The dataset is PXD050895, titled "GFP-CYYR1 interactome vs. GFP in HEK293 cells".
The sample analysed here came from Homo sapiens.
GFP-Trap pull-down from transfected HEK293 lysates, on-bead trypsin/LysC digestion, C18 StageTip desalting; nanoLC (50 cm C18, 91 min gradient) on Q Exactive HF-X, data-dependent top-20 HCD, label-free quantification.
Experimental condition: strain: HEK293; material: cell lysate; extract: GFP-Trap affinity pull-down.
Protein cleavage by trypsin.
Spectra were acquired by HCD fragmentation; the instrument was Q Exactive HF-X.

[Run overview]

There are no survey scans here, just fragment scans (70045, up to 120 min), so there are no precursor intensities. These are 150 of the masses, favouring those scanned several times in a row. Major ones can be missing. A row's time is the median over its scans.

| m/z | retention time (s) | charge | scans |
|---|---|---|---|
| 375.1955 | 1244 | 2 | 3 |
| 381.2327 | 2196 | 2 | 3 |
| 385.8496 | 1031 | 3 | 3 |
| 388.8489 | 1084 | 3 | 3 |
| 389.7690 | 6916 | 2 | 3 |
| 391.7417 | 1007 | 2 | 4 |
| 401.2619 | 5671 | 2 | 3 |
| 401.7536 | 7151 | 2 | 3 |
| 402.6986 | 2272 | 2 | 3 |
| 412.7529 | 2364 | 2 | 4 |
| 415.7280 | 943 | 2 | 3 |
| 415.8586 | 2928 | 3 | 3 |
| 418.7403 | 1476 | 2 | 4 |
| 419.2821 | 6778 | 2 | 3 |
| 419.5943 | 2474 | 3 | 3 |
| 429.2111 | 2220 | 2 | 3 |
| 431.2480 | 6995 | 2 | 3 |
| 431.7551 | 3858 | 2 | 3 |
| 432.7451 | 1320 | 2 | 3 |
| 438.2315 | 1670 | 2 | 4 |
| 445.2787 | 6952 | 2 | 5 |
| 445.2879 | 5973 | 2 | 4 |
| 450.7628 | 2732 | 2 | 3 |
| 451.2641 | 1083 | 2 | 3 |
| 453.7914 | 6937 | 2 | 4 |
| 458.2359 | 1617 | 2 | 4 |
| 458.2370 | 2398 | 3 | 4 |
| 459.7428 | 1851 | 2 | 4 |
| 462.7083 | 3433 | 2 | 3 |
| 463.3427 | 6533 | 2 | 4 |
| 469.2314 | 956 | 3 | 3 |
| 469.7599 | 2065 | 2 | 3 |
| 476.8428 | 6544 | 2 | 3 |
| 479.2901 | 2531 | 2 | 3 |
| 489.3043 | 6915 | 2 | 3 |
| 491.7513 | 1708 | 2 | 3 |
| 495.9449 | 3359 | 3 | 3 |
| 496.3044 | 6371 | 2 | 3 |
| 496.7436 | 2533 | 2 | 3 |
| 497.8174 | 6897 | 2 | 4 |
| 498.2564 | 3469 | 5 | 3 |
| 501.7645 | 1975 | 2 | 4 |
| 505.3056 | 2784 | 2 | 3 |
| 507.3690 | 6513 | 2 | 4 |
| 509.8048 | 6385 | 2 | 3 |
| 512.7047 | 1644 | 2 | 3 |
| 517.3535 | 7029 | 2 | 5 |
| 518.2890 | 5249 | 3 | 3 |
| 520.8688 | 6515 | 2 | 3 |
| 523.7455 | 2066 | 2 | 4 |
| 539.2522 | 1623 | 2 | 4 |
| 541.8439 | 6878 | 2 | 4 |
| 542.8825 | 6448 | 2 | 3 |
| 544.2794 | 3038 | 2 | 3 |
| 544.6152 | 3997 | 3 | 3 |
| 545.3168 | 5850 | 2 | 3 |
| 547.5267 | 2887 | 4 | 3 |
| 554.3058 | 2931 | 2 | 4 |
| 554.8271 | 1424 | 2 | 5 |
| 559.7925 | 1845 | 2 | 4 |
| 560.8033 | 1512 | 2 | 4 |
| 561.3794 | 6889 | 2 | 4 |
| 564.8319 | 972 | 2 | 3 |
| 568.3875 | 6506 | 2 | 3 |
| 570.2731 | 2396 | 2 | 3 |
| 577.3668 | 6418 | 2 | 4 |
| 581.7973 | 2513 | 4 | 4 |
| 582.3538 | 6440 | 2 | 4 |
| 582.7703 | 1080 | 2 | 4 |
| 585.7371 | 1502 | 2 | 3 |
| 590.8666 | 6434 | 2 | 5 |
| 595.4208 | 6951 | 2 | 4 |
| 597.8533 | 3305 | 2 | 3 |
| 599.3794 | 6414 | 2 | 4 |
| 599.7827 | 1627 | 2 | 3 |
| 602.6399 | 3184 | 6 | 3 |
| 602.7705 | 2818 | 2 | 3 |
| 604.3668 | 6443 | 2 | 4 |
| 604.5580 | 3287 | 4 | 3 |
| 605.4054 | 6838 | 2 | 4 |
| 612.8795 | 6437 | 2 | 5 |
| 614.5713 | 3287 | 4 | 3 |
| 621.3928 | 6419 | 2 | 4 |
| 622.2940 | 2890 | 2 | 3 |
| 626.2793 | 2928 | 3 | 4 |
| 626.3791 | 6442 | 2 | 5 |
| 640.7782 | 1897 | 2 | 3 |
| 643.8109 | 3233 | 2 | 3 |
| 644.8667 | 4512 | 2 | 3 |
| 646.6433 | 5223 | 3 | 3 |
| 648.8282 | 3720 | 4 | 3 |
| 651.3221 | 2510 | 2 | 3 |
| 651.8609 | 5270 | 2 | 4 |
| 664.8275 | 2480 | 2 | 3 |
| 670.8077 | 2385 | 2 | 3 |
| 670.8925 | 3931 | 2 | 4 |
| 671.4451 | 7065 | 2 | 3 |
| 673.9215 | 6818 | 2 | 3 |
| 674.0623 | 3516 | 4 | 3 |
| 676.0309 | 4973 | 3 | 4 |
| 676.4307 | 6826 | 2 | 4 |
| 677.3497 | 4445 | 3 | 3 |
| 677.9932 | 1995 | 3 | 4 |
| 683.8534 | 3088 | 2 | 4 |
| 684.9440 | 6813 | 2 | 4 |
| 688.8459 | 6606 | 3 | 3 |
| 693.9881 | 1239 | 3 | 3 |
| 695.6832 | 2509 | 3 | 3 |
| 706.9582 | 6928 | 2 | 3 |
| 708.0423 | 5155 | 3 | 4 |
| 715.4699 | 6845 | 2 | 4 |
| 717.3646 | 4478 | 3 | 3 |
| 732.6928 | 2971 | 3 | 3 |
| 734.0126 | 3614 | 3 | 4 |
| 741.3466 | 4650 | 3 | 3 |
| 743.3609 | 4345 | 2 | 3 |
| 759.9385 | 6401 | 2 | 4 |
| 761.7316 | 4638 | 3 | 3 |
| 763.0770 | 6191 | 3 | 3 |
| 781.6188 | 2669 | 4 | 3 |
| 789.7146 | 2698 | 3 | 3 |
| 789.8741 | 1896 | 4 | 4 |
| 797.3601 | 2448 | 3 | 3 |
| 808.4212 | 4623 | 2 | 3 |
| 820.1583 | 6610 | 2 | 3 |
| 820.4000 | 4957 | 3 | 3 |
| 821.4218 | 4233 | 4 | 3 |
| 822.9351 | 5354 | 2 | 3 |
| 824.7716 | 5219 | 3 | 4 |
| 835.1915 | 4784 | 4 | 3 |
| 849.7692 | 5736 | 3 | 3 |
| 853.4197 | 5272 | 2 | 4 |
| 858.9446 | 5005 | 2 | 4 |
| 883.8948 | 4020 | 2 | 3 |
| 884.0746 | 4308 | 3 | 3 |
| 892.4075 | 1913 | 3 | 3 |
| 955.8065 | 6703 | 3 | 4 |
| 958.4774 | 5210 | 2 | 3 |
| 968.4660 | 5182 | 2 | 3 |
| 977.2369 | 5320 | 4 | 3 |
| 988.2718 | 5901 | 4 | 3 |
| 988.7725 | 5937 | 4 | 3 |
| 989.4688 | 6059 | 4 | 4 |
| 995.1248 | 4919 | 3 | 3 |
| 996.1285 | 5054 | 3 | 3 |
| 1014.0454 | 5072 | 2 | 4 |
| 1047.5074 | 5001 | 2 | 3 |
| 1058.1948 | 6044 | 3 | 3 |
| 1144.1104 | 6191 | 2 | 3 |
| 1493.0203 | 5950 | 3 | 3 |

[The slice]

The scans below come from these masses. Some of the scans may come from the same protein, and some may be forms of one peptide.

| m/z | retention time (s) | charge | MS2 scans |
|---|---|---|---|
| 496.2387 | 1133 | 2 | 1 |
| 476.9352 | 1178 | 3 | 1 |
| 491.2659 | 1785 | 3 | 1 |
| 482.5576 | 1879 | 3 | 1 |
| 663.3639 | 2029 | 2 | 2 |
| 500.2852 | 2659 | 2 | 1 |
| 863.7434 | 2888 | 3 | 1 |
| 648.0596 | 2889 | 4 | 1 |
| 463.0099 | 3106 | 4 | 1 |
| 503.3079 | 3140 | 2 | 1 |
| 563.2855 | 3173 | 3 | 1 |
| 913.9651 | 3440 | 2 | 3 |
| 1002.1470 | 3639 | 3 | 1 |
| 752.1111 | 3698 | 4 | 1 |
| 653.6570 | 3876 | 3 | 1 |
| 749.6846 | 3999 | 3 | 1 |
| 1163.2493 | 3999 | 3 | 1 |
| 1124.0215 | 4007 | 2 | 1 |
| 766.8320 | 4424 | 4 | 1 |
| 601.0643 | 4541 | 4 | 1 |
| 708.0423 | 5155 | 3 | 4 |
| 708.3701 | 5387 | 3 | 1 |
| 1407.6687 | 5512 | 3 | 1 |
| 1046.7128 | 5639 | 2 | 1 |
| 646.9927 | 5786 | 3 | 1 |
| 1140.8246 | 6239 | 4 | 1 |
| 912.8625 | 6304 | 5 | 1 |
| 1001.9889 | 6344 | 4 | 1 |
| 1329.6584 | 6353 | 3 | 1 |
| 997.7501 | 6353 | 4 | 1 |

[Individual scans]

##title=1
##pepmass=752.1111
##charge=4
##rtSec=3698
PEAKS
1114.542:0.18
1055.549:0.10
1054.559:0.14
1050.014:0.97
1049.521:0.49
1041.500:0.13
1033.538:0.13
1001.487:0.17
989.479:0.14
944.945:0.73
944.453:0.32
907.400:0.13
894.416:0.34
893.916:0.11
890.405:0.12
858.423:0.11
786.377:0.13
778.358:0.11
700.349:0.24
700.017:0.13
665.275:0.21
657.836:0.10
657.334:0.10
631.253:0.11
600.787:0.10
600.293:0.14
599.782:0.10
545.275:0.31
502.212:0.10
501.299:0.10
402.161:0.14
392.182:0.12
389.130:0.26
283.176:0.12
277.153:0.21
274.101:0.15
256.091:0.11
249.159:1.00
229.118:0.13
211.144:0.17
Peptide matches:
1) YIDSADLEPITSQ(+0.98)EEPVRYHEAWQK 70%
2) YIDSADLEPITSQEEPVRYHEAWQK as its M+1 isotope 10%
3) YIDSADLEPITSQEEPVRYHEAWQ(+0.98)K 5%
4) another sequence or form 15%
From: CTP synthase 1 (CTPS1, P17812)
Ions assigned for the leading candidate:
- 211.144: internal PI
- 229.118: internal ID
- 249.159: a2
- 256.091: internal DSA-H2O
- 274.101: internal DSA
- 277.153: b2
- 389.130: internal DSAD
- 392.182: b3
- 600.293: y9-NH3 2+
- 657.334: y10 2+
- 657.836: y10 2+ iso1
- 665.275: b6
- 700.349: y17 3+
- 778.358: b7
- 786.377: y12 2+
- 894.416: y14 2+
- 907.400: b8
- 944.945: y15 2+
- 1001.487: y16 2+
- 1041.500: y17-NH3 2+
- 1050.014: y17 2+
- 1114.542: y18 2+

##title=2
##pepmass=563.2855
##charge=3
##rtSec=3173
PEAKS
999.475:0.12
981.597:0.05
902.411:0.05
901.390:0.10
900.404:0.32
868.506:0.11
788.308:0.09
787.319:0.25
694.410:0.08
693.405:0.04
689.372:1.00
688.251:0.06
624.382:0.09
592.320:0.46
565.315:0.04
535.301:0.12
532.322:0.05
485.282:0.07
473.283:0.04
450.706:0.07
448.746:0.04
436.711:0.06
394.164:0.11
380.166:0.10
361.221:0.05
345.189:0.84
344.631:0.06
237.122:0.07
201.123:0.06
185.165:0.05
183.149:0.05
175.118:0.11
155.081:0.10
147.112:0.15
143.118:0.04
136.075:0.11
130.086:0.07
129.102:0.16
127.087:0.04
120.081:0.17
Peptide matches:
1) LC(+119.00)SAHGVLVPGGFGVR 35%
2) another sequence or form 65%
From: CTP synthase 1 (CTPS1, P17812), if the peptide is right
Ions assigned:
- 120.081: imm(F)
- 127.087: internal PG-CO
- 155.081: internal PG
- 175.118: y1
- 344.631: b6 2+
- 345.189: y7 2+
- 394.164: b7 2+
- 450.706: b8 2+
- 535.301: y5
- 592.320: y6
- 688.251: b6
- 689.372: y7
- 787.319: b7
- 900.404: b8
- 999.475: b9

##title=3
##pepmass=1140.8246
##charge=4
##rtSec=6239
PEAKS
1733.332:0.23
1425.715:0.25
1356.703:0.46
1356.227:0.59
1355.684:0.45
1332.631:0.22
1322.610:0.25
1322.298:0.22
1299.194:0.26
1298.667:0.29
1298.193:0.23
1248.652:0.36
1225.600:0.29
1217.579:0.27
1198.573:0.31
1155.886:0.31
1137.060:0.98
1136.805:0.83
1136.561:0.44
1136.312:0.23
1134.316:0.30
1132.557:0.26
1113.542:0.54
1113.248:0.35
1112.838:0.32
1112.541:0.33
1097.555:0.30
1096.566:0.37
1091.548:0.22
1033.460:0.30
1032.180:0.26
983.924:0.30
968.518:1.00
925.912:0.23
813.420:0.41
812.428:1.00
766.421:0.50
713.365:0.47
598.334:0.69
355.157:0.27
Peptide matches:
1) ISM(+15.99)FCHVEPE(-18.01)QVICVHDVSSIYRVPLLLEEQGVVDYFLR 10%
2) ISM(+15.99)FCHVE(-18.01)PEQVICVHDVSSIYRVPLLLEEQGVVDYFLR 10%
3) IS(-18.01)M(+15.99)FCHVEPEQVICVHDVSSIYRVPLLLEEQGVVDYFLR 10%
4) another sequence or form 70%
From: CTP synthase 1 (CTPS1, P17812), if the peptide is right
Ions assigned for the leading candidate:
- 598.334: y4
- 713.365: y5
- 812.428: y6
- 925.912: b16 2+
- 968.518: y8
- 1096.566: y9
- 1112.541: b29 3+
- 1136.312: precursor-H2O 4+
- 1136.561: precursor-NH3 4+
- 1136.805: precursor-NH3 4+ iso1
- 1137.060: precursor-NH3 4+ iso2
- 1225.600: y10
- 1248.652: y21 2+
- 1298.193: y22 2+
- 1355.684: y23 2+

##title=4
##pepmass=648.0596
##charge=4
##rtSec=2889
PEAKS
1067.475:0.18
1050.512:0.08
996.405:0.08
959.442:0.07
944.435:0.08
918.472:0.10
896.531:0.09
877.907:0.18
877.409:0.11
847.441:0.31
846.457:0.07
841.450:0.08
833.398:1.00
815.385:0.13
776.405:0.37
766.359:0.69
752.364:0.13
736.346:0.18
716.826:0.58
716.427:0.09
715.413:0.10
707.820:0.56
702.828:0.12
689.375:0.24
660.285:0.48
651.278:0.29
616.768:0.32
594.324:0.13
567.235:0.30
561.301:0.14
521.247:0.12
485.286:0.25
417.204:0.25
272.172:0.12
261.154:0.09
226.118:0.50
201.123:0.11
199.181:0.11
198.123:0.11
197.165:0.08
Peptide matches:
1) RENFC(+119.00)NIHVSLVPQPSSTGEQK 35%
2) another sequence or form 65%
From: CTP synthase 1 (CTPS1, P17812), if the peptide is right
Ions assigned:
- 198.123: internal PQ-CO
- 201.123: internal SL
- 226.118: internal PQ
- 417.204: y8 2+
- 521.247: y10-NH3 2+
- 567.235: b8 2+
- 616.768: b9 2+
- 651.278: b10-H2O 2+
- 660.285: b10 2+
- 707.820: b11-H2O 2+
- 716.826: b11 2+
- 736.346: y7
- 766.359: b12 2+
- 815.385: y8-H2O
- 833.398: y8
- 944.435: y9-NH3
- 996.405: b7

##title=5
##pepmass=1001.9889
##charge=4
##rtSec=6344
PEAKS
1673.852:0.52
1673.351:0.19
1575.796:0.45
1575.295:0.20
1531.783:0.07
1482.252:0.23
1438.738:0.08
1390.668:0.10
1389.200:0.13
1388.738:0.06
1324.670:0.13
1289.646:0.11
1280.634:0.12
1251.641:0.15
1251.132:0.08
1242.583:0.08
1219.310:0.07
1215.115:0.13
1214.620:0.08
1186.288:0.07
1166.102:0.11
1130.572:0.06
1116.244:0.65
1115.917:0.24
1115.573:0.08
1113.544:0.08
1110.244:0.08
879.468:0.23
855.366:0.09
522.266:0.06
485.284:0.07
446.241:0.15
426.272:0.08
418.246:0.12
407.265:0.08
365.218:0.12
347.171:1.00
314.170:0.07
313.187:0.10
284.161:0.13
Peptide matches:
1) QALIPVDEDGLEPQVCVIELGGTVGDIESM(+15.99)PFIEAFR as its M+2 isotope 30%
2) QALIPVDEDGLEPQ(+0.98)VCVIELGGTVGDIESM(+15.99)PFIEAFR as its M+1 isotope 25%
3) another sequence or form 45%
From: CTP synthase 1 (CTPS1, P17812), if the peptide is right
Ions assigned for the leading candidate:
- 313.187: b3
- 426.272: b4
- 522.266: y4
- 879.468: y7
- 1113.544: y9
- 1242.583: y10
- 1280.634: b12

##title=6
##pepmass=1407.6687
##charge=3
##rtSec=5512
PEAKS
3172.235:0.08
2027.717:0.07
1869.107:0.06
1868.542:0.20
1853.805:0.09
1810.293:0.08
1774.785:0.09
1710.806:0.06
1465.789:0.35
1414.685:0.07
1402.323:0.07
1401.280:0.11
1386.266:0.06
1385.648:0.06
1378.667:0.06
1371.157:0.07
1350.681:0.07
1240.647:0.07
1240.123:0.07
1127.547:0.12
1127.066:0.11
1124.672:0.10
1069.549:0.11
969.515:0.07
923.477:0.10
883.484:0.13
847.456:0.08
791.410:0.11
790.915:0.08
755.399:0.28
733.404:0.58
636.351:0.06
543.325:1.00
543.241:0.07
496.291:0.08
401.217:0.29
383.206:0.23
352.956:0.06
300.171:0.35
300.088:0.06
Peptide matches:
1) LWTLSAN(+0.98)DMEDDSM(+15.99)DLIDSDELLDPEDLKKPDPASLR as its M+1 isotope 80%
2) LWTLSANDMEDDSM(+15.99)DLIDSDELLDPEDLKKPDPASLR as its M+2 isotope 5%
From: Anamorsin (CIAPIN1, Q6FI81)
Ions assigned for the leading candidate:
- 300.171: b2
- 383.206: b3-H2O
- 401.217: b3
- 496.291: b4-H2O
- 543.325: y5
- 733.404: y13 2+
- 755.399: y7
- 790.915: y14 2+
- 791.410: y14 2+ iso1
- 847.456: y15 2+
- 883.484: y8
- 1069.549: y19 2+
- 1124.672: y10
- 1127.066: y20 2+
- 1371.157: y24 2+
- 1414.685: y25 2+
- 1465.789: y13
- 1774.785: y31 2+
- 1810.293: y32 2+
- 1853.805: y33 2+

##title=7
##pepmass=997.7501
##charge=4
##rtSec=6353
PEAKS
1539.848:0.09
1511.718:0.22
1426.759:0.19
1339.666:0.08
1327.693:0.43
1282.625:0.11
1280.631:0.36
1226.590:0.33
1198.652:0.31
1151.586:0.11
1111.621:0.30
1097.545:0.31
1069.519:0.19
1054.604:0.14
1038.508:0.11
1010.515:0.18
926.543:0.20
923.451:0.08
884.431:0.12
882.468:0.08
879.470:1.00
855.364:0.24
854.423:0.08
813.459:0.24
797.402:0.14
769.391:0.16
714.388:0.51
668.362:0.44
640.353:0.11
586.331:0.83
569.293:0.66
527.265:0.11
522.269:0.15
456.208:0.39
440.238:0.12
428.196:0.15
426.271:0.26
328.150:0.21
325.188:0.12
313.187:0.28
Peptide matches:
1) QALIPVDEDGLEPQVCVIELGGTVGDIESMPFIEAFR as its M+1 isotope 90%
From: CTP synthase 1 (CTPS1, P17812)
Ions assigned:
- 313.187: b3
- 325.188: internal PQV
- 426.271: b4
- 428.196: internal PQVC
- 440.238: y7 2+
- 522.269: y4
- 527.265: internal PQVCV
- 640.353: internal PQVCVI
- 879.470: y7
- 1010.515: y8
- 1038.508: b10
- 1097.545: y9
- 1151.586: b11
- 1226.590: y10
- 1280.631: b12
- 1339.666: y11
- 1511.718: y13

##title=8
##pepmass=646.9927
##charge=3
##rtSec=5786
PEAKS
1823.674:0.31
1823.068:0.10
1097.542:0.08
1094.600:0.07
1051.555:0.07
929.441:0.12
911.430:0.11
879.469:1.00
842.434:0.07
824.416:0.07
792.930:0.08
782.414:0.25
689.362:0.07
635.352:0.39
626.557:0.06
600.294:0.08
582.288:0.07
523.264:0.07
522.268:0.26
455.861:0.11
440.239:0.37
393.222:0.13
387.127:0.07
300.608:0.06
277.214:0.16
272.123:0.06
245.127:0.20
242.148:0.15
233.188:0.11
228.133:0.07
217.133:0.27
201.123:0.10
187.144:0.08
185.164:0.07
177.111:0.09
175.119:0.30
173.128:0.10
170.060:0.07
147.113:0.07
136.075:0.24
Peptide matches:
1) LGGTVGDIESMPFIEAFR 99%
From: CTP synthase 1 (CTPS1, P17812)
Ions assigned:
- 173.128: internal TV-CO
- 175.119: y1
- 201.123: internal TV
- 217.133: internal PF-CO
- 228.133: b3
- 245.127: internal PF
- 272.123: internal VGD
- 393.222: y3
- 440.239: y7 2+
- 522.268: y4
- 582.288: b7-H2O
- 600.294: b7
- 635.352: y5
- 782.414: y6
- 824.416: b9-H2O
- 842.434: b9
- 879.469: y7
- 911.430: b10-H2O
- 929.441: b10
- 1097.542: y9

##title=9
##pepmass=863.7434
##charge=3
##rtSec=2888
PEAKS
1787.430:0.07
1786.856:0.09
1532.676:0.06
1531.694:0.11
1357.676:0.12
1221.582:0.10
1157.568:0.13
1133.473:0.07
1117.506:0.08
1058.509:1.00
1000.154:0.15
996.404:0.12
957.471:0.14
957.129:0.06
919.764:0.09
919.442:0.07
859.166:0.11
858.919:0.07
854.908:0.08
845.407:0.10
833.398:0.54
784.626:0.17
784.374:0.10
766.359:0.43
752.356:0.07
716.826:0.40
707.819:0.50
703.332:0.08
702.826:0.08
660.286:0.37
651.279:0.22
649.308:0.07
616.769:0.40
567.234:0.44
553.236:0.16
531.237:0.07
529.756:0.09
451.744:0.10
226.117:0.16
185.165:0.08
Peptide matches:
1) RENFC(+119.00)NIHVSLVPQPSSTGEQK 35%
2) another sequence or form 65%
From: CTP synthase 1 (CTPS1, P17812), if the peptide is right
Ions assigned:
- 226.117: internal PQ
- 529.756: y10 2+
- 567.234: b8 2+
- 616.769: b9 2+
- 649.308: y6
- 651.279: b10-H2O 2+
- 660.286: b10 2+
- 707.819: b11-H2O 2+
- 716.826: b11 2+
- 766.359: b12 2+
- 833.398: y8
- 996.404: b7
- 1058.509: y10
- 1133.473: b8
- 1157.568: y11
- 1357.676: y13
- 1531.694: b12

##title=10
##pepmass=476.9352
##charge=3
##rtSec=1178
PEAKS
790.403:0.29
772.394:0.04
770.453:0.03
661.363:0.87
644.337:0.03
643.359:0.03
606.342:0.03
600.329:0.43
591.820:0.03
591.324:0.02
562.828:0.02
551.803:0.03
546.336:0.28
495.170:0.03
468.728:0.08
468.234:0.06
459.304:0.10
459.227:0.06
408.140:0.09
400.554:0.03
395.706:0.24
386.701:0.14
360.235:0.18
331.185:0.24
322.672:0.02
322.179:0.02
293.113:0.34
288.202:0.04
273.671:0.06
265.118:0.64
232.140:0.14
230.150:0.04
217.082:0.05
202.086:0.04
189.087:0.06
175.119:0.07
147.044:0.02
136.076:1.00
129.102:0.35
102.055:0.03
Peptide matches:
1) TKPTQNSVRELR 90%
From: CTP synthase 1 (CTPS1, P17812)
Ions assigned:
- 102.055: imm(E)
- 175.119: y1
- 230.150: b2
- 288.202: y2
- 400.554: y10 3+
- 551.803: y9 2+
- 591.324: y10-H2O 2+
- 591.820: y10-NH3 2+
- 600.329: y10 2+

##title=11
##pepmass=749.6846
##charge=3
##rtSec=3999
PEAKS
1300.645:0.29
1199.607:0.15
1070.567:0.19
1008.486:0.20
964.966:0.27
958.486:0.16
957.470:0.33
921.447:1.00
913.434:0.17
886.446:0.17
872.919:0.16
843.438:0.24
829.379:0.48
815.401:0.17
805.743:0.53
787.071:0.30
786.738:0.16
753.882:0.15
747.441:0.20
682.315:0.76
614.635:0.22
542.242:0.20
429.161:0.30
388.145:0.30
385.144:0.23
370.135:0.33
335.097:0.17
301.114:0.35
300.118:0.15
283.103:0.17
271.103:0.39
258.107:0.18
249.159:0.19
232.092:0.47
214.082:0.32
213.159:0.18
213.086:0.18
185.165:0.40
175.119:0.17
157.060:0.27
Peptide matches:
1) SGSSSPDSEITELKFPSINHD 99%
From: CTP synthase 1 (CTPS1, P17812)
Ions assigned:
- 213.086: internal PD
- 214.082: b3-H2O
- 232.092: b3
- 271.103: y2
- 300.118: internal SPD
- 301.114: b4-H2O
- 385.144: y3
- 388.145: b5-H2O
- 429.161: internal PDSE
- 542.242: internal PDSEI
- 682.315: y6
- 815.401: y14 2+
- 829.379: y7
- 872.919: y15 2+
- 921.447: y16 2+
- 957.470: y8
- 964.966: y17 2+
- 1008.486: y18 2+
- 1070.567: y9
- 1199.607: y10
- 1300.645: y11

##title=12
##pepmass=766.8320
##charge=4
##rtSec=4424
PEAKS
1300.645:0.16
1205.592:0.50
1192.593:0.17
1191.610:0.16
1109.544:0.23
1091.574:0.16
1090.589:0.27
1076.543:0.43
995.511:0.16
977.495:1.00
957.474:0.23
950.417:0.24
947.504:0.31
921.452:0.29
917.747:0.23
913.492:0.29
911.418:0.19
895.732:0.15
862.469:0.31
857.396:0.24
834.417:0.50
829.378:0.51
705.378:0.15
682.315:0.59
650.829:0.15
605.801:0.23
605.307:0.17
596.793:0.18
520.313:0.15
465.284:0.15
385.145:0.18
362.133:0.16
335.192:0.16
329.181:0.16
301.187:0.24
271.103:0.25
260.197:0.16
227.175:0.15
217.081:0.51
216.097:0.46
Peptide matches:
1) DTYSDRSGSSS(+79.97)PDSEITELKFPSINHD 45%
2) DTYSDRSGS(+79.97)SSPDSEITELKFPSINHD 15%
3) DTYSDRS(+79.97)GSSSPDSEITELKFPSINHD 10%
4) DTYSDRSGSS(+79.97)SPDSEITELKFPSINHD 10%
5) another sequence or form 20%
From: CTP synthase 1 (CTPS1, P17812), if the peptide is right
Ions assigned for the leading candidate:
- 217.081: b2
- 271.103: y2
- 362.133: b3-H2O
- 385.145: y3
- 650.829: y11 2+
- 682.315: y6
- 829.378: y7
- 895.732: y24 3+
- 921.452: y16 2+
- 957.474: y8
- 1300.645: y11

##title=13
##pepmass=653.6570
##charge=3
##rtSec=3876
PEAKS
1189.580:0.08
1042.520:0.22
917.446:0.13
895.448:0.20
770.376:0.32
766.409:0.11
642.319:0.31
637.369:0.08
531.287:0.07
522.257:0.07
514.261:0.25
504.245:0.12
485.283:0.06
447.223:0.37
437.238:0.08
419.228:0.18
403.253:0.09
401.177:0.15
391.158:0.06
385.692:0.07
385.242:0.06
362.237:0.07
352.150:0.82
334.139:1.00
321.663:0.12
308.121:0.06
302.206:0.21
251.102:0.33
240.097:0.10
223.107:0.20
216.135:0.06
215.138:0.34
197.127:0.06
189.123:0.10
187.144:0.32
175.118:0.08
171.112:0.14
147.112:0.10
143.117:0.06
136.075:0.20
Peptide matches:
1) REDIQQFFEEFQSKK 99%
From: Putative E3 ubiquitin-protein ligase UBR7 (UBR7, Q8N806)
Ions assigned:
- 147.112: y1
- 321.663: b5 2+
- 362.237: y3
- 385.692: b6 2+
- 401.177: b3
- 514.261: b4
- 637.369: y5
- 642.319: b5
- 766.409: y6
- 770.376: b6
- 895.448: y7
- 917.446: b7
- 1042.520: y8
- 1189.580: y9

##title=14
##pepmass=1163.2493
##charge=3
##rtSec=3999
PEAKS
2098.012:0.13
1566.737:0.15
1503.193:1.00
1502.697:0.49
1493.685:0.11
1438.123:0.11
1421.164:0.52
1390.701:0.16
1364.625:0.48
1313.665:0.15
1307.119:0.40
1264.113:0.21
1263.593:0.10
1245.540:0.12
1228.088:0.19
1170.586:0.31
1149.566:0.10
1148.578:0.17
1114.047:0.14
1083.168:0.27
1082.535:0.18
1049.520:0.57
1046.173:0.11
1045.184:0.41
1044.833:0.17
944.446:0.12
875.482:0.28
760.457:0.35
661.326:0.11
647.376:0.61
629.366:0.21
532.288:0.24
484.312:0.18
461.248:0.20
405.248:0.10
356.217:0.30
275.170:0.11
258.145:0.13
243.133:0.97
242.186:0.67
Peptide matches:
1) LEIKYIDSADLEPITSQEEPVRYHEAWQK 99%
From: CTP synthase 1 (CTPS1, P17812)
Ions assigned:
- 242.186: internal IK
- 243.133: b2
- 258.145: y2-NH3
- 275.170: y2
- 356.217: b3
- 405.248: internal IKY
- 461.248: y3
- 484.312: b4
- 532.288: y4
- 629.366: b5-H2O
- 647.376: b5
- 661.326: y5
- 760.457: b6
- 875.482: b7
- 944.446: y15 2+
- 1049.520: y17 2+
- 1082.535: y27 3+
- 1114.047: y18 2+
- 1148.578: b10
- 1170.586: y19 2+
- 1228.088: y20 2+
- 1263.593: y21 2+
- 1307.119: y22 2+
- 1313.665: y10
- 1364.625: y23 2+
- 1390.701: b12
- 1421.164: y24 2+
- 1493.685: y25-H2O 2+
- 1502.697: y25 2+
- 1503.193: y25 2+ iso1
- 1566.737: y26 2+
- 2098.012: y17

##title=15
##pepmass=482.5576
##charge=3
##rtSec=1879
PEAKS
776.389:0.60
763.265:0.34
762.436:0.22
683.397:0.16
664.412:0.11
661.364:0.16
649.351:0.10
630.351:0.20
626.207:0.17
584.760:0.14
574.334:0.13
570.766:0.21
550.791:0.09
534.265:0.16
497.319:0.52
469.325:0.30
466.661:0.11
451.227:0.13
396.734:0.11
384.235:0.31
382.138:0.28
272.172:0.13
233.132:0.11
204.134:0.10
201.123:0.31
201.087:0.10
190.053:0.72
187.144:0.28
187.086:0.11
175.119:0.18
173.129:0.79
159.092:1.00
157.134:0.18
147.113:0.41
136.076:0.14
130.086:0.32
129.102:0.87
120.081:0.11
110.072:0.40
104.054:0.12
Peptide matches:
1) RAVGIWHCGS(-18.01)CM(+15.99)K 35%
2) another sequence or form 65%
From: Large ribosomal subunit protein eL43 (RPL37A, P61513), if the peptide is right
Ions assigned:
- 104.054: imm(M)
- 110.072: imm(H)
- 129.102: y1-H2O
- 130.086: y1-NH3
- 147.113: y1
- 159.092: imm(W)
- 382.138: y7 2+
- 384.235: b4
- 466.661: y8-NH3 2+
- 469.325: a5
- 497.319: b5
- 626.207: y6
- 683.397: b6
- 763.265: y7

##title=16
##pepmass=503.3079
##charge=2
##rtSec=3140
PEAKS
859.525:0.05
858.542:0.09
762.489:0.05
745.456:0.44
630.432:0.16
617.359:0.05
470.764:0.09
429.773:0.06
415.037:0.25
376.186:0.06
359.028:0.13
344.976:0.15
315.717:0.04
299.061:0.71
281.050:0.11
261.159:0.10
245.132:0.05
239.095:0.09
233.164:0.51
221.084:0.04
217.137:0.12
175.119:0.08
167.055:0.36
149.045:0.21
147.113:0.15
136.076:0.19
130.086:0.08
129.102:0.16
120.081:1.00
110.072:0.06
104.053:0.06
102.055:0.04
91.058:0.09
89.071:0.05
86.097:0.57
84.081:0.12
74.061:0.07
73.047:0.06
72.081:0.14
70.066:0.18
Peptide matches:
1) FLDIRLTK 99%
From: CTP synthase 1 (CTPS1, P17812)
Ions assigned:
- 74.061: imm(T)
- 84.081: imm(K-NH3)
- 86.097: imm(L/I)
- 120.081: imm(F)
- 129.102: y1-H2O
- 130.086: y1-NH3
- 147.113: y1
- 233.164: a2
- 261.159: b2
- 315.717: y5 2+
- 376.186: b3
- 429.773: y7 2+
- 630.432: y5
- 745.456: y6
- 858.542: y7

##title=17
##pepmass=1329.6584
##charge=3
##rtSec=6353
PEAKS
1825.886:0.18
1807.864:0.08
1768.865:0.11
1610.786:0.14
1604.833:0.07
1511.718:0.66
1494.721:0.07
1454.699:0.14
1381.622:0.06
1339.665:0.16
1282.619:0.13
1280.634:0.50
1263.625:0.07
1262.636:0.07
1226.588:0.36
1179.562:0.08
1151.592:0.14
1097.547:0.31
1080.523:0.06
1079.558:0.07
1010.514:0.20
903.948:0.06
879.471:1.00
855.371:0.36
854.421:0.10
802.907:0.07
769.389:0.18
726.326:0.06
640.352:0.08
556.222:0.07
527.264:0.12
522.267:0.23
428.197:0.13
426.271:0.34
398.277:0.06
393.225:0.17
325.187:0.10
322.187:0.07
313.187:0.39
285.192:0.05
Against scan 8, the neutral mass is about 2048.00 Da heavier. Recurring here: that scan's y3, y4, y7 and y9.
Peptide matches:
1) QALIPVDEDGLEPQVCVIELGGTVGDIESMPFIEAFR 99%
From: CTP synthase 1 (CTPS1, P17812)
Ions assigned:
- 285.192: a3
- 313.187: b3
- 322.187: y2
- 325.187: internal PQV
- 393.225: y3
- 398.277: a4
- 426.271: b4
- 428.197: internal PQVC
- 522.267: y4
- 527.264: internal PQVCV
- 556.222: internal PVDED
- 640.352: internal PQVCVI
- 879.471: y7
- 1010.514: y8
- 1080.523: y9-NH3
- 1097.547: y9
- 1151.592: b11
- 1226.588: y10
- 1262.636: b12-H2O
- 1280.634: b12
- 1339.665: y11
- 1454.699: y12
- 1511.718: y13
- 1604.833: b15
- 1610.786: y14
- 1768.865: y16
- 1807.864: y17-H2O
- 1825.886: y17

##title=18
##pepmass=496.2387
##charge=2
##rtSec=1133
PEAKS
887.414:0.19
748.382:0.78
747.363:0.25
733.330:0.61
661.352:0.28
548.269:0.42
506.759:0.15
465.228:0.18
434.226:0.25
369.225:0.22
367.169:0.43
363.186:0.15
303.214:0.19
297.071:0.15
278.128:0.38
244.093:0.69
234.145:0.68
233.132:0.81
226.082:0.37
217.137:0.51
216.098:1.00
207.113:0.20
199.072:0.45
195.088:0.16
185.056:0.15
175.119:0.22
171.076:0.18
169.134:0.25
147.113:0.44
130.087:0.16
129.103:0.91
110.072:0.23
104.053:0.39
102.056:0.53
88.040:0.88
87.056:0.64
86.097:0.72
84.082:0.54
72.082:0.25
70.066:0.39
Peptide matches:
1) NESLNAESK 99%
From: Putative E3 ubiquitin-protein ligase UBR7 (UBR7, Q8N806)
Ions assigned:
- 84.082: imm(K-NH3)
- 86.097: imm(L/I)
- 87.056: a1
- 102.056: imm(E)
- 129.103: y1-H2O
- 130.087: y1-NH3
- 147.113: y1
- 216.098: a2
- 226.082: b2-H2O
- 234.145: y2
- 244.093: b2
- 363.186: y3
- 434.226: y4
- 548.269: y5
- 661.352: y6
- 748.382: y7

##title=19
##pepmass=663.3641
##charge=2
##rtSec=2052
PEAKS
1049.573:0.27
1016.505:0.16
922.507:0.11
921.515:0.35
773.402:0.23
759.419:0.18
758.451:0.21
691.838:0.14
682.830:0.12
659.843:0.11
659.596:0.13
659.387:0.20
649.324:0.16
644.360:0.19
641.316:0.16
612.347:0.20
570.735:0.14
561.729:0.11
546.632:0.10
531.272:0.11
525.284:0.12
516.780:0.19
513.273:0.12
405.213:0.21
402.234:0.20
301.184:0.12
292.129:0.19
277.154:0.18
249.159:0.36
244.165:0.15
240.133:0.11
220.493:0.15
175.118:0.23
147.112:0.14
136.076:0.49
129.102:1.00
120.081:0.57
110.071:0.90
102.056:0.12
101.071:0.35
Peptide matches:
1) IYQYVINKER 99%
From: CTP synthase 1 (CTPS1, P17812)
Ions assigned:
- 101.071: imm(Q)
- 102.056: imm(E)
- 136.076: imm(Y)
- 175.118: y1
- 249.159: a2
- 277.154: b2
- 405.213: b3
- 516.780: y8-NH3 2+
- 659.387: y5
- 758.451: y6
- 921.515: y7
- 1049.573: y8

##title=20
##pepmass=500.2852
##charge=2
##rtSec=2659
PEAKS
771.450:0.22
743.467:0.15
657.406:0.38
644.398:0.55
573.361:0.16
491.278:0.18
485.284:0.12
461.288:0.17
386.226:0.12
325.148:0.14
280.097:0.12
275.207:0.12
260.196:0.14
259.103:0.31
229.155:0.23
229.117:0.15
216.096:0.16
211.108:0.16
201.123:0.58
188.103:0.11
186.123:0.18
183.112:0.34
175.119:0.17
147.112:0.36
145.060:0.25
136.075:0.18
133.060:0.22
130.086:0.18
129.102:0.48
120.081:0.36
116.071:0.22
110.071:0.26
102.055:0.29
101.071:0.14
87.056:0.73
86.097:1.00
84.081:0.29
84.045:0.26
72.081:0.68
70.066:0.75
Peptide matches:
1) EVNPVWKK 99%
From: CTP synthase 1 (CTPS1, P17812)
Ions assigned:
- 70.066: imm(P)
- 72.081: imm(V)
- 84.045: imm(E-H2O)
- 84.081: imm(K-NH3)
- 87.056: imm(N)
- 102.055: a1
- 129.102: y1-H2O
- 130.086: y1-NH3
- 147.112: y1
- 201.123: a2
- 211.108: b2-H2O
- 229.117: b2
- 275.207: y2
- 325.148: b3-H2O
- 386.226: y6 2+
- 461.288: y3
- 491.278: precursor-H2O 2+
- 657.406: y5
- 771.450: y6

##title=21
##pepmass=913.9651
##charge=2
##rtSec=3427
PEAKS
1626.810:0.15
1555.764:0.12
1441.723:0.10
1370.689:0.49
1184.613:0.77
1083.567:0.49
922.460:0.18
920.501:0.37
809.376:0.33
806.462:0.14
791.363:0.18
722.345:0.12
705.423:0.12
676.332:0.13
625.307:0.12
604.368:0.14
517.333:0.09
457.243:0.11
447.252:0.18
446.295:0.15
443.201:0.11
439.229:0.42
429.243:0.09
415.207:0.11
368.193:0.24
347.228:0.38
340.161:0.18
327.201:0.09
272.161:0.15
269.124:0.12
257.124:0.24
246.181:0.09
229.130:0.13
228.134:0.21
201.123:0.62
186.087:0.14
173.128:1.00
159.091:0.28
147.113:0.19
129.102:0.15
Peptide matches:
1) TVAGGAWTYNTTSAVTVK 99%
From: Large ribosomal subunit protein eL43 (RPL37A, P61513)
Ions assigned:
- 129.102: y1-H2O
- 147.113: y1
- 159.091: imm(W)
- 173.128: a2
- 186.087: internal AGG
- 201.123: b2
- 228.134: internal VAG
- 246.181: y2
- 257.124: internal AGGA
- 272.161: b3
- 347.228: y3
- 368.193: b5-H2O
- 429.243: a6
- 439.229: b6-H2O
- 446.295: y4
- 457.243: b6
- 517.333: y5
- 604.368: y6
- 625.307: b7-H2O
- 705.423: y7
- 806.462: y8
- 920.501: y9
- 1083.567: y10
- 1184.613: y11
- 1370.689: y12
- 1441.723: y13
- 1555.764: y15
- 1626.810: y16

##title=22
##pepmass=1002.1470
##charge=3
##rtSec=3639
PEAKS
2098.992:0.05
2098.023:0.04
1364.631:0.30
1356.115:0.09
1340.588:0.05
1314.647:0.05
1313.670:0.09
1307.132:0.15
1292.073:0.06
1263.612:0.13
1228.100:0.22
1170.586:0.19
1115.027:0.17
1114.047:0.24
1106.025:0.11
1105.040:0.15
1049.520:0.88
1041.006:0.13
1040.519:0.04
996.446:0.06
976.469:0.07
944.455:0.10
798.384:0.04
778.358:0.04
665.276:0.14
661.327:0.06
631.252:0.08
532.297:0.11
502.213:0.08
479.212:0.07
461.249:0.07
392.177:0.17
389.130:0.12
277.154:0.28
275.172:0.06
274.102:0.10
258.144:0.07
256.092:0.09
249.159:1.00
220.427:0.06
Relative to scan 14, this peptide measures about 483.31 Da lighter. The peaks in common include that scan's y17, y17 2+, y18 2+, y19 2+, y20 2+, y21 2+, y22 2+ and y23 2+. Moved by the same mass: scan 14's b6 to 277.154 (b2 here), b7 to 392.177 (b3 here), b10 to 665.276 (b6 here).
Peptide matches:
1) YIDSADLEPITSQEEPVRYHEAWQK 99%
From: CTP synthase 1 (CTPS1, P17812)
Ions assigned:
- 249.159: a2
- 256.092: internal DSA-H2O
- 258.144: y2-NH3
- 274.102: internal DSA
- 275.172: y2
- 277.154: b2
- 389.130: internal DSAD
- 392.177: b3
- 461.249: y3
- 479.212: b4
- 532.297: y4
- 661.327: y5
- 665.276: b6
- 778.358: b7
- 798.384: y6
- 944.455: y15 2+
- 1040.519: y17-H2O 2+
- 1041.006: y17-NH3 2+
- 1049.520: y17 2+
- 1105.040: y18-H2O 2+
- 1114.047: y18 2+
- 1170.586: y19 2+
- 1228.100: y20 2+
- 1263.612: y21 2+
- 1307.132: y22 2+
- 1313.670: y10
- 1356.115: y23-NH3 2+
- 1364.631: y23 2+
- 2098.023: y17

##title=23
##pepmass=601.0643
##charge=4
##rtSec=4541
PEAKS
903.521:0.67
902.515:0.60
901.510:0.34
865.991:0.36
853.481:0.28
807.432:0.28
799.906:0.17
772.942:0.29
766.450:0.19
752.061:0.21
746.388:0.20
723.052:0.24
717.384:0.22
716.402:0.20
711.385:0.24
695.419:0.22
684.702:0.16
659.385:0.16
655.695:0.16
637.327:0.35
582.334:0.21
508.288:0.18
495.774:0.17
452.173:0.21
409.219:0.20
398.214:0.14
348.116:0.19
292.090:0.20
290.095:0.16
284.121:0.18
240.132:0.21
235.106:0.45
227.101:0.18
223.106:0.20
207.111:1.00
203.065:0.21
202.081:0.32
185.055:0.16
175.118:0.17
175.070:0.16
Peptide matches:
1) FSDSYASVIKALEHSALAINHK 90%
From: CTP synthase 1 (CTPS1, P17812)
Ions assigned:
- 175.070: internal SD-CO
- 185.055: internal SD-H2O
- 203.065: internal SD
- 207.111: a2
- 235.106: b2
- 290.095: internal SDS
- 398.214: y3
- 409.219: internal HSAL
- 495.774: y9 2+
- 582.334: y5
- 655.695: y18 3+
- 684.702: y19 3+
- 695.419: y6
- 716.402: y13 2+
- 723.052: y20 3+
- 752.061: y21 3+
- 766.450: y7
- 772.942: y14 2+
- 853.481: y8
- 865.991: y16 2+
- 901.510: y17 2+

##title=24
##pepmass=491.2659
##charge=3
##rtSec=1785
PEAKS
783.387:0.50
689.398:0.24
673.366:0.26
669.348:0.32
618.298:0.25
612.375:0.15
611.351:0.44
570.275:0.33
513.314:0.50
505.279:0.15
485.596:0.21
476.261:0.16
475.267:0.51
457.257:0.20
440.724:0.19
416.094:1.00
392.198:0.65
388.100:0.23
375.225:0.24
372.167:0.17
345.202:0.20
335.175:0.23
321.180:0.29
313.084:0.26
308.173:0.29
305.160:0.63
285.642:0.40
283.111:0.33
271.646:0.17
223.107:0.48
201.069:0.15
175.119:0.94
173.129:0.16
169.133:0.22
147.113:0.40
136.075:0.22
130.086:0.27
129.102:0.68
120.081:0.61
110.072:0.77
Peptide matches:
1) HRFEVNPVW(+31.99)KK 85%
2) another sequence or form 15%
From: CTP synthase 1 (CTPS1, P17812)
Ions assigned:
- 110.072: imm(H)
- 120.081: imm(F)
- 129.102: y1-H2O
- 130.086: y1-NH3
- 147.113: y1
- 285.642: b4 2+
- 335.175: b5 2+
- 345.202: y5 2+
- 392.198: b6 2+
- 440.724: b7 2+
- 475.267: y3-H2O
- 570.275: b4
- 669.348: b5
- 689.398: y5
- 783.387: b6

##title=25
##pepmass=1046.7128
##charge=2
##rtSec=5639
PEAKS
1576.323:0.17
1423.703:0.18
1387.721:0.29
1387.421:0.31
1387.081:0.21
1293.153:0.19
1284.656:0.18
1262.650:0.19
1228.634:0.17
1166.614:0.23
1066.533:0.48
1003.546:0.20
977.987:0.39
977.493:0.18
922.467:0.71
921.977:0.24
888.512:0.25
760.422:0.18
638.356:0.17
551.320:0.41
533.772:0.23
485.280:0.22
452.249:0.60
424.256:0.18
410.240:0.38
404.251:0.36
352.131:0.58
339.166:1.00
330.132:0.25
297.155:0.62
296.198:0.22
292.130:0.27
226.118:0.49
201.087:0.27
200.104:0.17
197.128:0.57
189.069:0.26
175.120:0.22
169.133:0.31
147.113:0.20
Peptide matches: unidentified

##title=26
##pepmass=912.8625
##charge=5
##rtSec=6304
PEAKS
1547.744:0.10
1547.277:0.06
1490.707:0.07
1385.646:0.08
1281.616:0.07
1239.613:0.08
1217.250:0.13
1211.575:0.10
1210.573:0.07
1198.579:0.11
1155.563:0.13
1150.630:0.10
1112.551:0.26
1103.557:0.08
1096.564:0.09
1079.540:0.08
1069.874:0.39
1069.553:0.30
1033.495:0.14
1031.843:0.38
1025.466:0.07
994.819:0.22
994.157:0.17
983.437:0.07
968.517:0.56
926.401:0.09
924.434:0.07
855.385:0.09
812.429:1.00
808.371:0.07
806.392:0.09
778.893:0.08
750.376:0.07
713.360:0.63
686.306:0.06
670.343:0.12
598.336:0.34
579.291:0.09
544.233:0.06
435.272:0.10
Peptide matches:
1) ISM(+15.99)FCHVE(-18.01)PEQVICVHDVSSIYRVPLLLEEQGVVDYFLR 5%
2) ISM(+15.99)FCHVEPE(-18.01)QVICVHDVSSIYRVPLLLEEQGVVDYFLR 5%
3) IS(-18.01)M(+15.99)FCHVEPEQVICVHDVSSIYRVPLLLEEQGVVDYFLR 5%
4) ISM(+15.99)FCHVEPEQVICVHD(-18.01)VSSIYRVPLLLEEQGVVDYFLR 5%
5) another sequence or form 80%
From: CTP synthase 1 (CTPS1, P17812), if the peptide is right
Ions assigned for the leading candidate:
- 435.272: y3
- 598.336: y4
- 713.360: y5
- 812.429: y6
- 968.517: y8
- 983.437: b17 2+
- 994.157: b26 3+
- 1031.843: b27 3+
- 1069.553: b28 3+
- 1079.540: y9-NH3
- 1096.564: y9
- 1112.551: b29 3+
- 1155.563: b30 3+
- 1217.250: b32 3+
- 1385.646: b24 2+
- 1490.707: b26 2+
- 1547.277: b27 2+

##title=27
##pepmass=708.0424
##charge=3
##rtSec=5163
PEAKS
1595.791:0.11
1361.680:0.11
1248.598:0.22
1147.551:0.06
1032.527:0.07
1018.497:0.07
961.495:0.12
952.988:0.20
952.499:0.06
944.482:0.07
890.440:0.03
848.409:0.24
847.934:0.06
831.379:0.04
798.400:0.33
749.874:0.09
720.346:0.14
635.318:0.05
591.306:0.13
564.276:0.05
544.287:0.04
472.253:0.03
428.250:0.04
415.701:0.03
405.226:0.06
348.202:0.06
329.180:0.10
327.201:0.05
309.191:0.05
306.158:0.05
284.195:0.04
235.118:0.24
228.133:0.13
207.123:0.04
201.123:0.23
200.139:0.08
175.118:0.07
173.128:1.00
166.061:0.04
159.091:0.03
Peptide matches:
1) TVQVVPHITDAIQEWVMR 99%
From: CTP synthase 1 (CTPS1, P17812)
Ions assigned:
- 159.091: imm(W)
- 173.128: a2
- 175.118: y1
- 200.139: internal VQ-CO
- 201.123: b2
- 207.123: internal PH-CO
- 228.133: internal VQ
- 235.118: internal PH
- 306.158: y2
- 327.201: internal VQV
- 329.180: b3
- 348.202: internal PHI
- 405.226: y3
- 415.701: y6-H2O 2+
- 428.250: b4
- 564.276: internal PHITD
- 591.306: y4
- 720.346: y5
- 749.874: y12 2+
- 798.400: y13 2+
- 831.379: y6-NH3
- 847.934: y14 2+
- 848.409: y6
- 952.499: y16-H2O 2+
- 952.988: y16-NH3 2+
- 961.495: y7
- 1032.527: y8
- 1147.551: y9
- 1248.598: y10
- 1361.680: y11
- 1595.791: y13

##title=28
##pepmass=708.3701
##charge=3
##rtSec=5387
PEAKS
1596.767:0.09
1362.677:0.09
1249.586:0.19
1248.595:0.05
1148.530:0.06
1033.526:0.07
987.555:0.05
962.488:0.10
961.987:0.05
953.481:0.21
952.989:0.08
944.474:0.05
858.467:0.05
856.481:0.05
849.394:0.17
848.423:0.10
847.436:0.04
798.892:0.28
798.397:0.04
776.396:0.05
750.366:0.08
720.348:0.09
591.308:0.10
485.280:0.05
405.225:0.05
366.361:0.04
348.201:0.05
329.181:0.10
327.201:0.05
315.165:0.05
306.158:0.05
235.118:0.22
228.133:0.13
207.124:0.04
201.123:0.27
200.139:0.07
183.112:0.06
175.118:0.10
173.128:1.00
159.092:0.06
Against scan 27, this peptide measures about 0.98 Da heavier. Shared peaks include that scan's b2, b3, y1, y2, y3, y4 and y5. Moved by the same mass: that scan's y6 to 849.394, y7 to 962.488, y8 to 1033.526, y9 to 1148.530, y10 to 1249.586.
Peptide matches:
1) TVQVVPHITDAIQ(+0.98)EWVMR 99%
From: CTP synthase 1 (CTPS1, P17812)
Ions assigned:
- 159.092: imm(W)
- 173.128: a2
- 175.118: y1
- 183.112: b2-H2O
- 200.139: internal VQ-CO
- 201.123: b2
- 207.124: internal PH-CO
- 228.133: internal VQ
- 235.118: internal PH
- 306.158: y2
- 327.201: internal VQV
- 329.181: b3
- 348.201: internal PHI
- 405.225: y3
- 591.308: y4
- 720.348: y5
- 750.366: y12 2+
- 798.892: y13 2+
- 848.423: y14 2+
- 849.394: y6
- 944.474: y7-H2O
- 952.989: y16-H2O 2+
- 953.481: y16-NH3 2+
- 961.987: y16 2+
- 962.488: y7
- 1033.526: y8
- 1148.530: y9
- 1249.586: y10
- 1362.677: y11
- 1596.767: y13

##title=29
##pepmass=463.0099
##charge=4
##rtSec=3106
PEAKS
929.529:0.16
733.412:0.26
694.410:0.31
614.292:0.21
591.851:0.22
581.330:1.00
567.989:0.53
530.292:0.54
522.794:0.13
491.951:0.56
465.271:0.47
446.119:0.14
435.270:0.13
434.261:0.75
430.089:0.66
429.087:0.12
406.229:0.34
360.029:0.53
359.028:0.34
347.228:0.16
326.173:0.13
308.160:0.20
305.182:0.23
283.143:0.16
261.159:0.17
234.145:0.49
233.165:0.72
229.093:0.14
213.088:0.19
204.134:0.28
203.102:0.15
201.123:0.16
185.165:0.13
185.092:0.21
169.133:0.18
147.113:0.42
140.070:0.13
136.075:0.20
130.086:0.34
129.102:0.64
Peptide matches:
1) FLDIRLTKDNNLTTGK 90%
From: CTP synthase 1 (CTPS1, P17812)
Ions assigned:
- 129.102: y1-H2O
- 130.086: y1-NH3
- 147.113: y1
- 204.134: y2
- 233.165: a2
- 261.159: b2
- 305.182: y3
- 406.229: y4
- 491.951: y13 3+
- 530.292: y14 3+
- 567.989: y15 3+

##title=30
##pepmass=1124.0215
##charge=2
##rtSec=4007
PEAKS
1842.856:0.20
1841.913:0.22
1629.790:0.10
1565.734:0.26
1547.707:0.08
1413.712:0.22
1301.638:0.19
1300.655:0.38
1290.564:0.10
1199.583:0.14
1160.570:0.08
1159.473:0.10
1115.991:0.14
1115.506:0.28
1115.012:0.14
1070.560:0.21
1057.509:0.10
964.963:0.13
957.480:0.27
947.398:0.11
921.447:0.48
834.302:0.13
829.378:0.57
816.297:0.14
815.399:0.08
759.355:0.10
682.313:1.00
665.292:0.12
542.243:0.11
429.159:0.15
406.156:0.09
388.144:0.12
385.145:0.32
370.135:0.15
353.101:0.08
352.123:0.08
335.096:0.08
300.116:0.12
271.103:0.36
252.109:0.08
Same neutral mass as scan 11, at another charge and at about the same time. Recurring here: that scan's y7, y8, y9, y10, y11, y14 2+, y16 2+ and y17 2+.
Peptide matches:
1) SGSSSPDSEITELKFPSINHD 99%
From: CTP synthase 1 (CTPS1, P17812)
Ions assigned:
- 252.109: internal NH
- 271.103: y2
- 300.116: internal SPD
- 385.145: y3
- 388.144: b5-H2O
- 406.156: b5
- 429.159: internal PDSE
- 542.243: internal PDSEI
- 665.292: y6-NH3
- 682.313: y6
- 815.399: y14 2+
- 816.297: b9-H2O
- 829.378: y7
- 834.302: b9
- 921.447: y16 2+
- 947.398: b10
- 957.480: y8
- 964.963: y17 2+
- 1057.509: b20 2+
- 1070.560: y9
- 1115.012: precursor-H2O 2+
- 1115.506: precursor-NH3 2+
- 1159.473: b12-H2O
- 1199.583: y10
- 1290.564: b13
- 1300.655: y11
- 1413.712: y12
- 1547.707: b15-H2O
- 1565.734: b15
- 1629.790: y14
- 1841.913: y16

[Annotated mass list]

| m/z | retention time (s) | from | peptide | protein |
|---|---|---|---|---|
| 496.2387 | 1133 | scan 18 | NESLNAESK | UBR7 |
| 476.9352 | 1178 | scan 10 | TKPTQNSVRELR | CTPS1 |
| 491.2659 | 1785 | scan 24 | HRFEVNPVW(+31.99)KK | CTPS1 |
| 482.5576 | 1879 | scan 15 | RAVGIWHCGS(-18.01)CM(+15.99)K (only a guess) | RPL37A, if the peptide is right |
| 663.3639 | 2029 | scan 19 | IYQYVINKER | CTPS1 |
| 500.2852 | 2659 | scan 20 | EVNPVWKK | CTPS1 |
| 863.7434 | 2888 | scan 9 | RENFC(+119.00)NIHVSLVPQPSSTGEQK (only a guess) | CTPS1, if the peptide is right |
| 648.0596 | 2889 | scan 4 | RENFC(+119.00)NIHVSLVPQPSSTGEQK (only a guess) | CTPS1, if the peptide is right |
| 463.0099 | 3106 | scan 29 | FLDIRLTKDNNLTTGK | CTPS1 |
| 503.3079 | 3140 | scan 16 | FLDIRLTK | CTPS1 |
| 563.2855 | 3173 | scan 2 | LC(+119.00)SAHGVLVPGGFGVR (only a guess) | CTPS1, if the peptide is right |
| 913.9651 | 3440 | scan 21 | TVAGGAWTYNTTSAVTVK | RPL37A |
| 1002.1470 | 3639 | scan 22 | YIDSADLEPITSQEEPVRYHEAWQK | CTPS1 |
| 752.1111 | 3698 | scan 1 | YIDSADLEPITSQ(+0.98)EEPVRYHEAWQK (modification uncertain) | CTPS1 |
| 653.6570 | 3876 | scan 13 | REDIQQFFEEFQSKK | UBR7 |
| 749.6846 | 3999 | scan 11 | SGSSSPDSEITELKFPSINHD | CTPS1 |
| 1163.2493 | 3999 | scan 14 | LEIKYIDSADLEPITSQEEPVRYHEAWQK | CTPS1 |
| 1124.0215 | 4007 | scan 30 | SGSSSPDSEITELKFPSINHD | CTPS1 |
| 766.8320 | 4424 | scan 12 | DTYSDRSGSSS(+79.97)PDSEITELKFPSINHD (only a guess) | CTPS1, if the peptide is right |
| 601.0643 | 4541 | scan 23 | FSDSYASVIKALEHSALAINHK | CTPS1 |
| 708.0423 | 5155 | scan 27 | TVQVVPHITDAIQEWVMR | CTPS1 |
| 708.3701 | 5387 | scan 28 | TVQVVPHITDAIQ(+0.98)EWVMR | CTPS1 |
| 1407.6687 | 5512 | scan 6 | LWTLSAN(+0.98)DMEDDSM(+15.99)DLIDSDELLDPEDLKKPDPASLR as its M+1 isotope (uncertain) | CIAPIN1 |
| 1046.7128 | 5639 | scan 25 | unassigned | - |
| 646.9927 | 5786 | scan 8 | LGGTVGDIESMPFIEAFR | CTPS1 |
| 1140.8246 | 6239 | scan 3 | ISM(+15.99)FCHVEPE(-18.01)QVICVHDVSSIYRVPLLLEEQGVVDYFLR (only a guess) | CTPS1, if the peptide is right |
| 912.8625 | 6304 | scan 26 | ISM(+15.99)FCHVE(-18.01)PEQVICVHDVSSIYRVPLLLEEQGVVDYFLR (only a guess) | CTPS1, if the peptide is right |
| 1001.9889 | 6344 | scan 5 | QALIPVDEDGLEPQVCVIELGGTVGDIESM(+15.99)PFIEAFR as its M+2 isotope (only a guess) | CTPS1, if the peptide is right |
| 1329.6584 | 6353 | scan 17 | QALIPVDEDGLEPQVCVIELGGTVGDIESMPFIEAFR | CTPS1 |
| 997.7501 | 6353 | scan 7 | QALIPVDEDGLEPQVCVIELGGTVGDIESMPFIEAFR as its M+1 isotope | CTPS1 |

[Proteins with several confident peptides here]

- Scans 1, 7, 8, 10, 11, 14, 16, 17, 19, 20, 22, 23, 24, 27, 28, 29 and 30: 13 peptides of CTP synthase 1 (CTPS1, P17812). These scans cover residues 77-102, 110-164, 194-205, 310-360, 480-490 and 571-591 of its 591 residues. Scans 2, 3, 4, 5, 9, 12 and 26 may belong here too.
- Scans 13 and 18: 2 peptides of Putative E3 ubiquitin-protein ligase UBR7 (UBR7, Q8N806). These scans cover residues 275-283 and 399-413 of its 425 residues.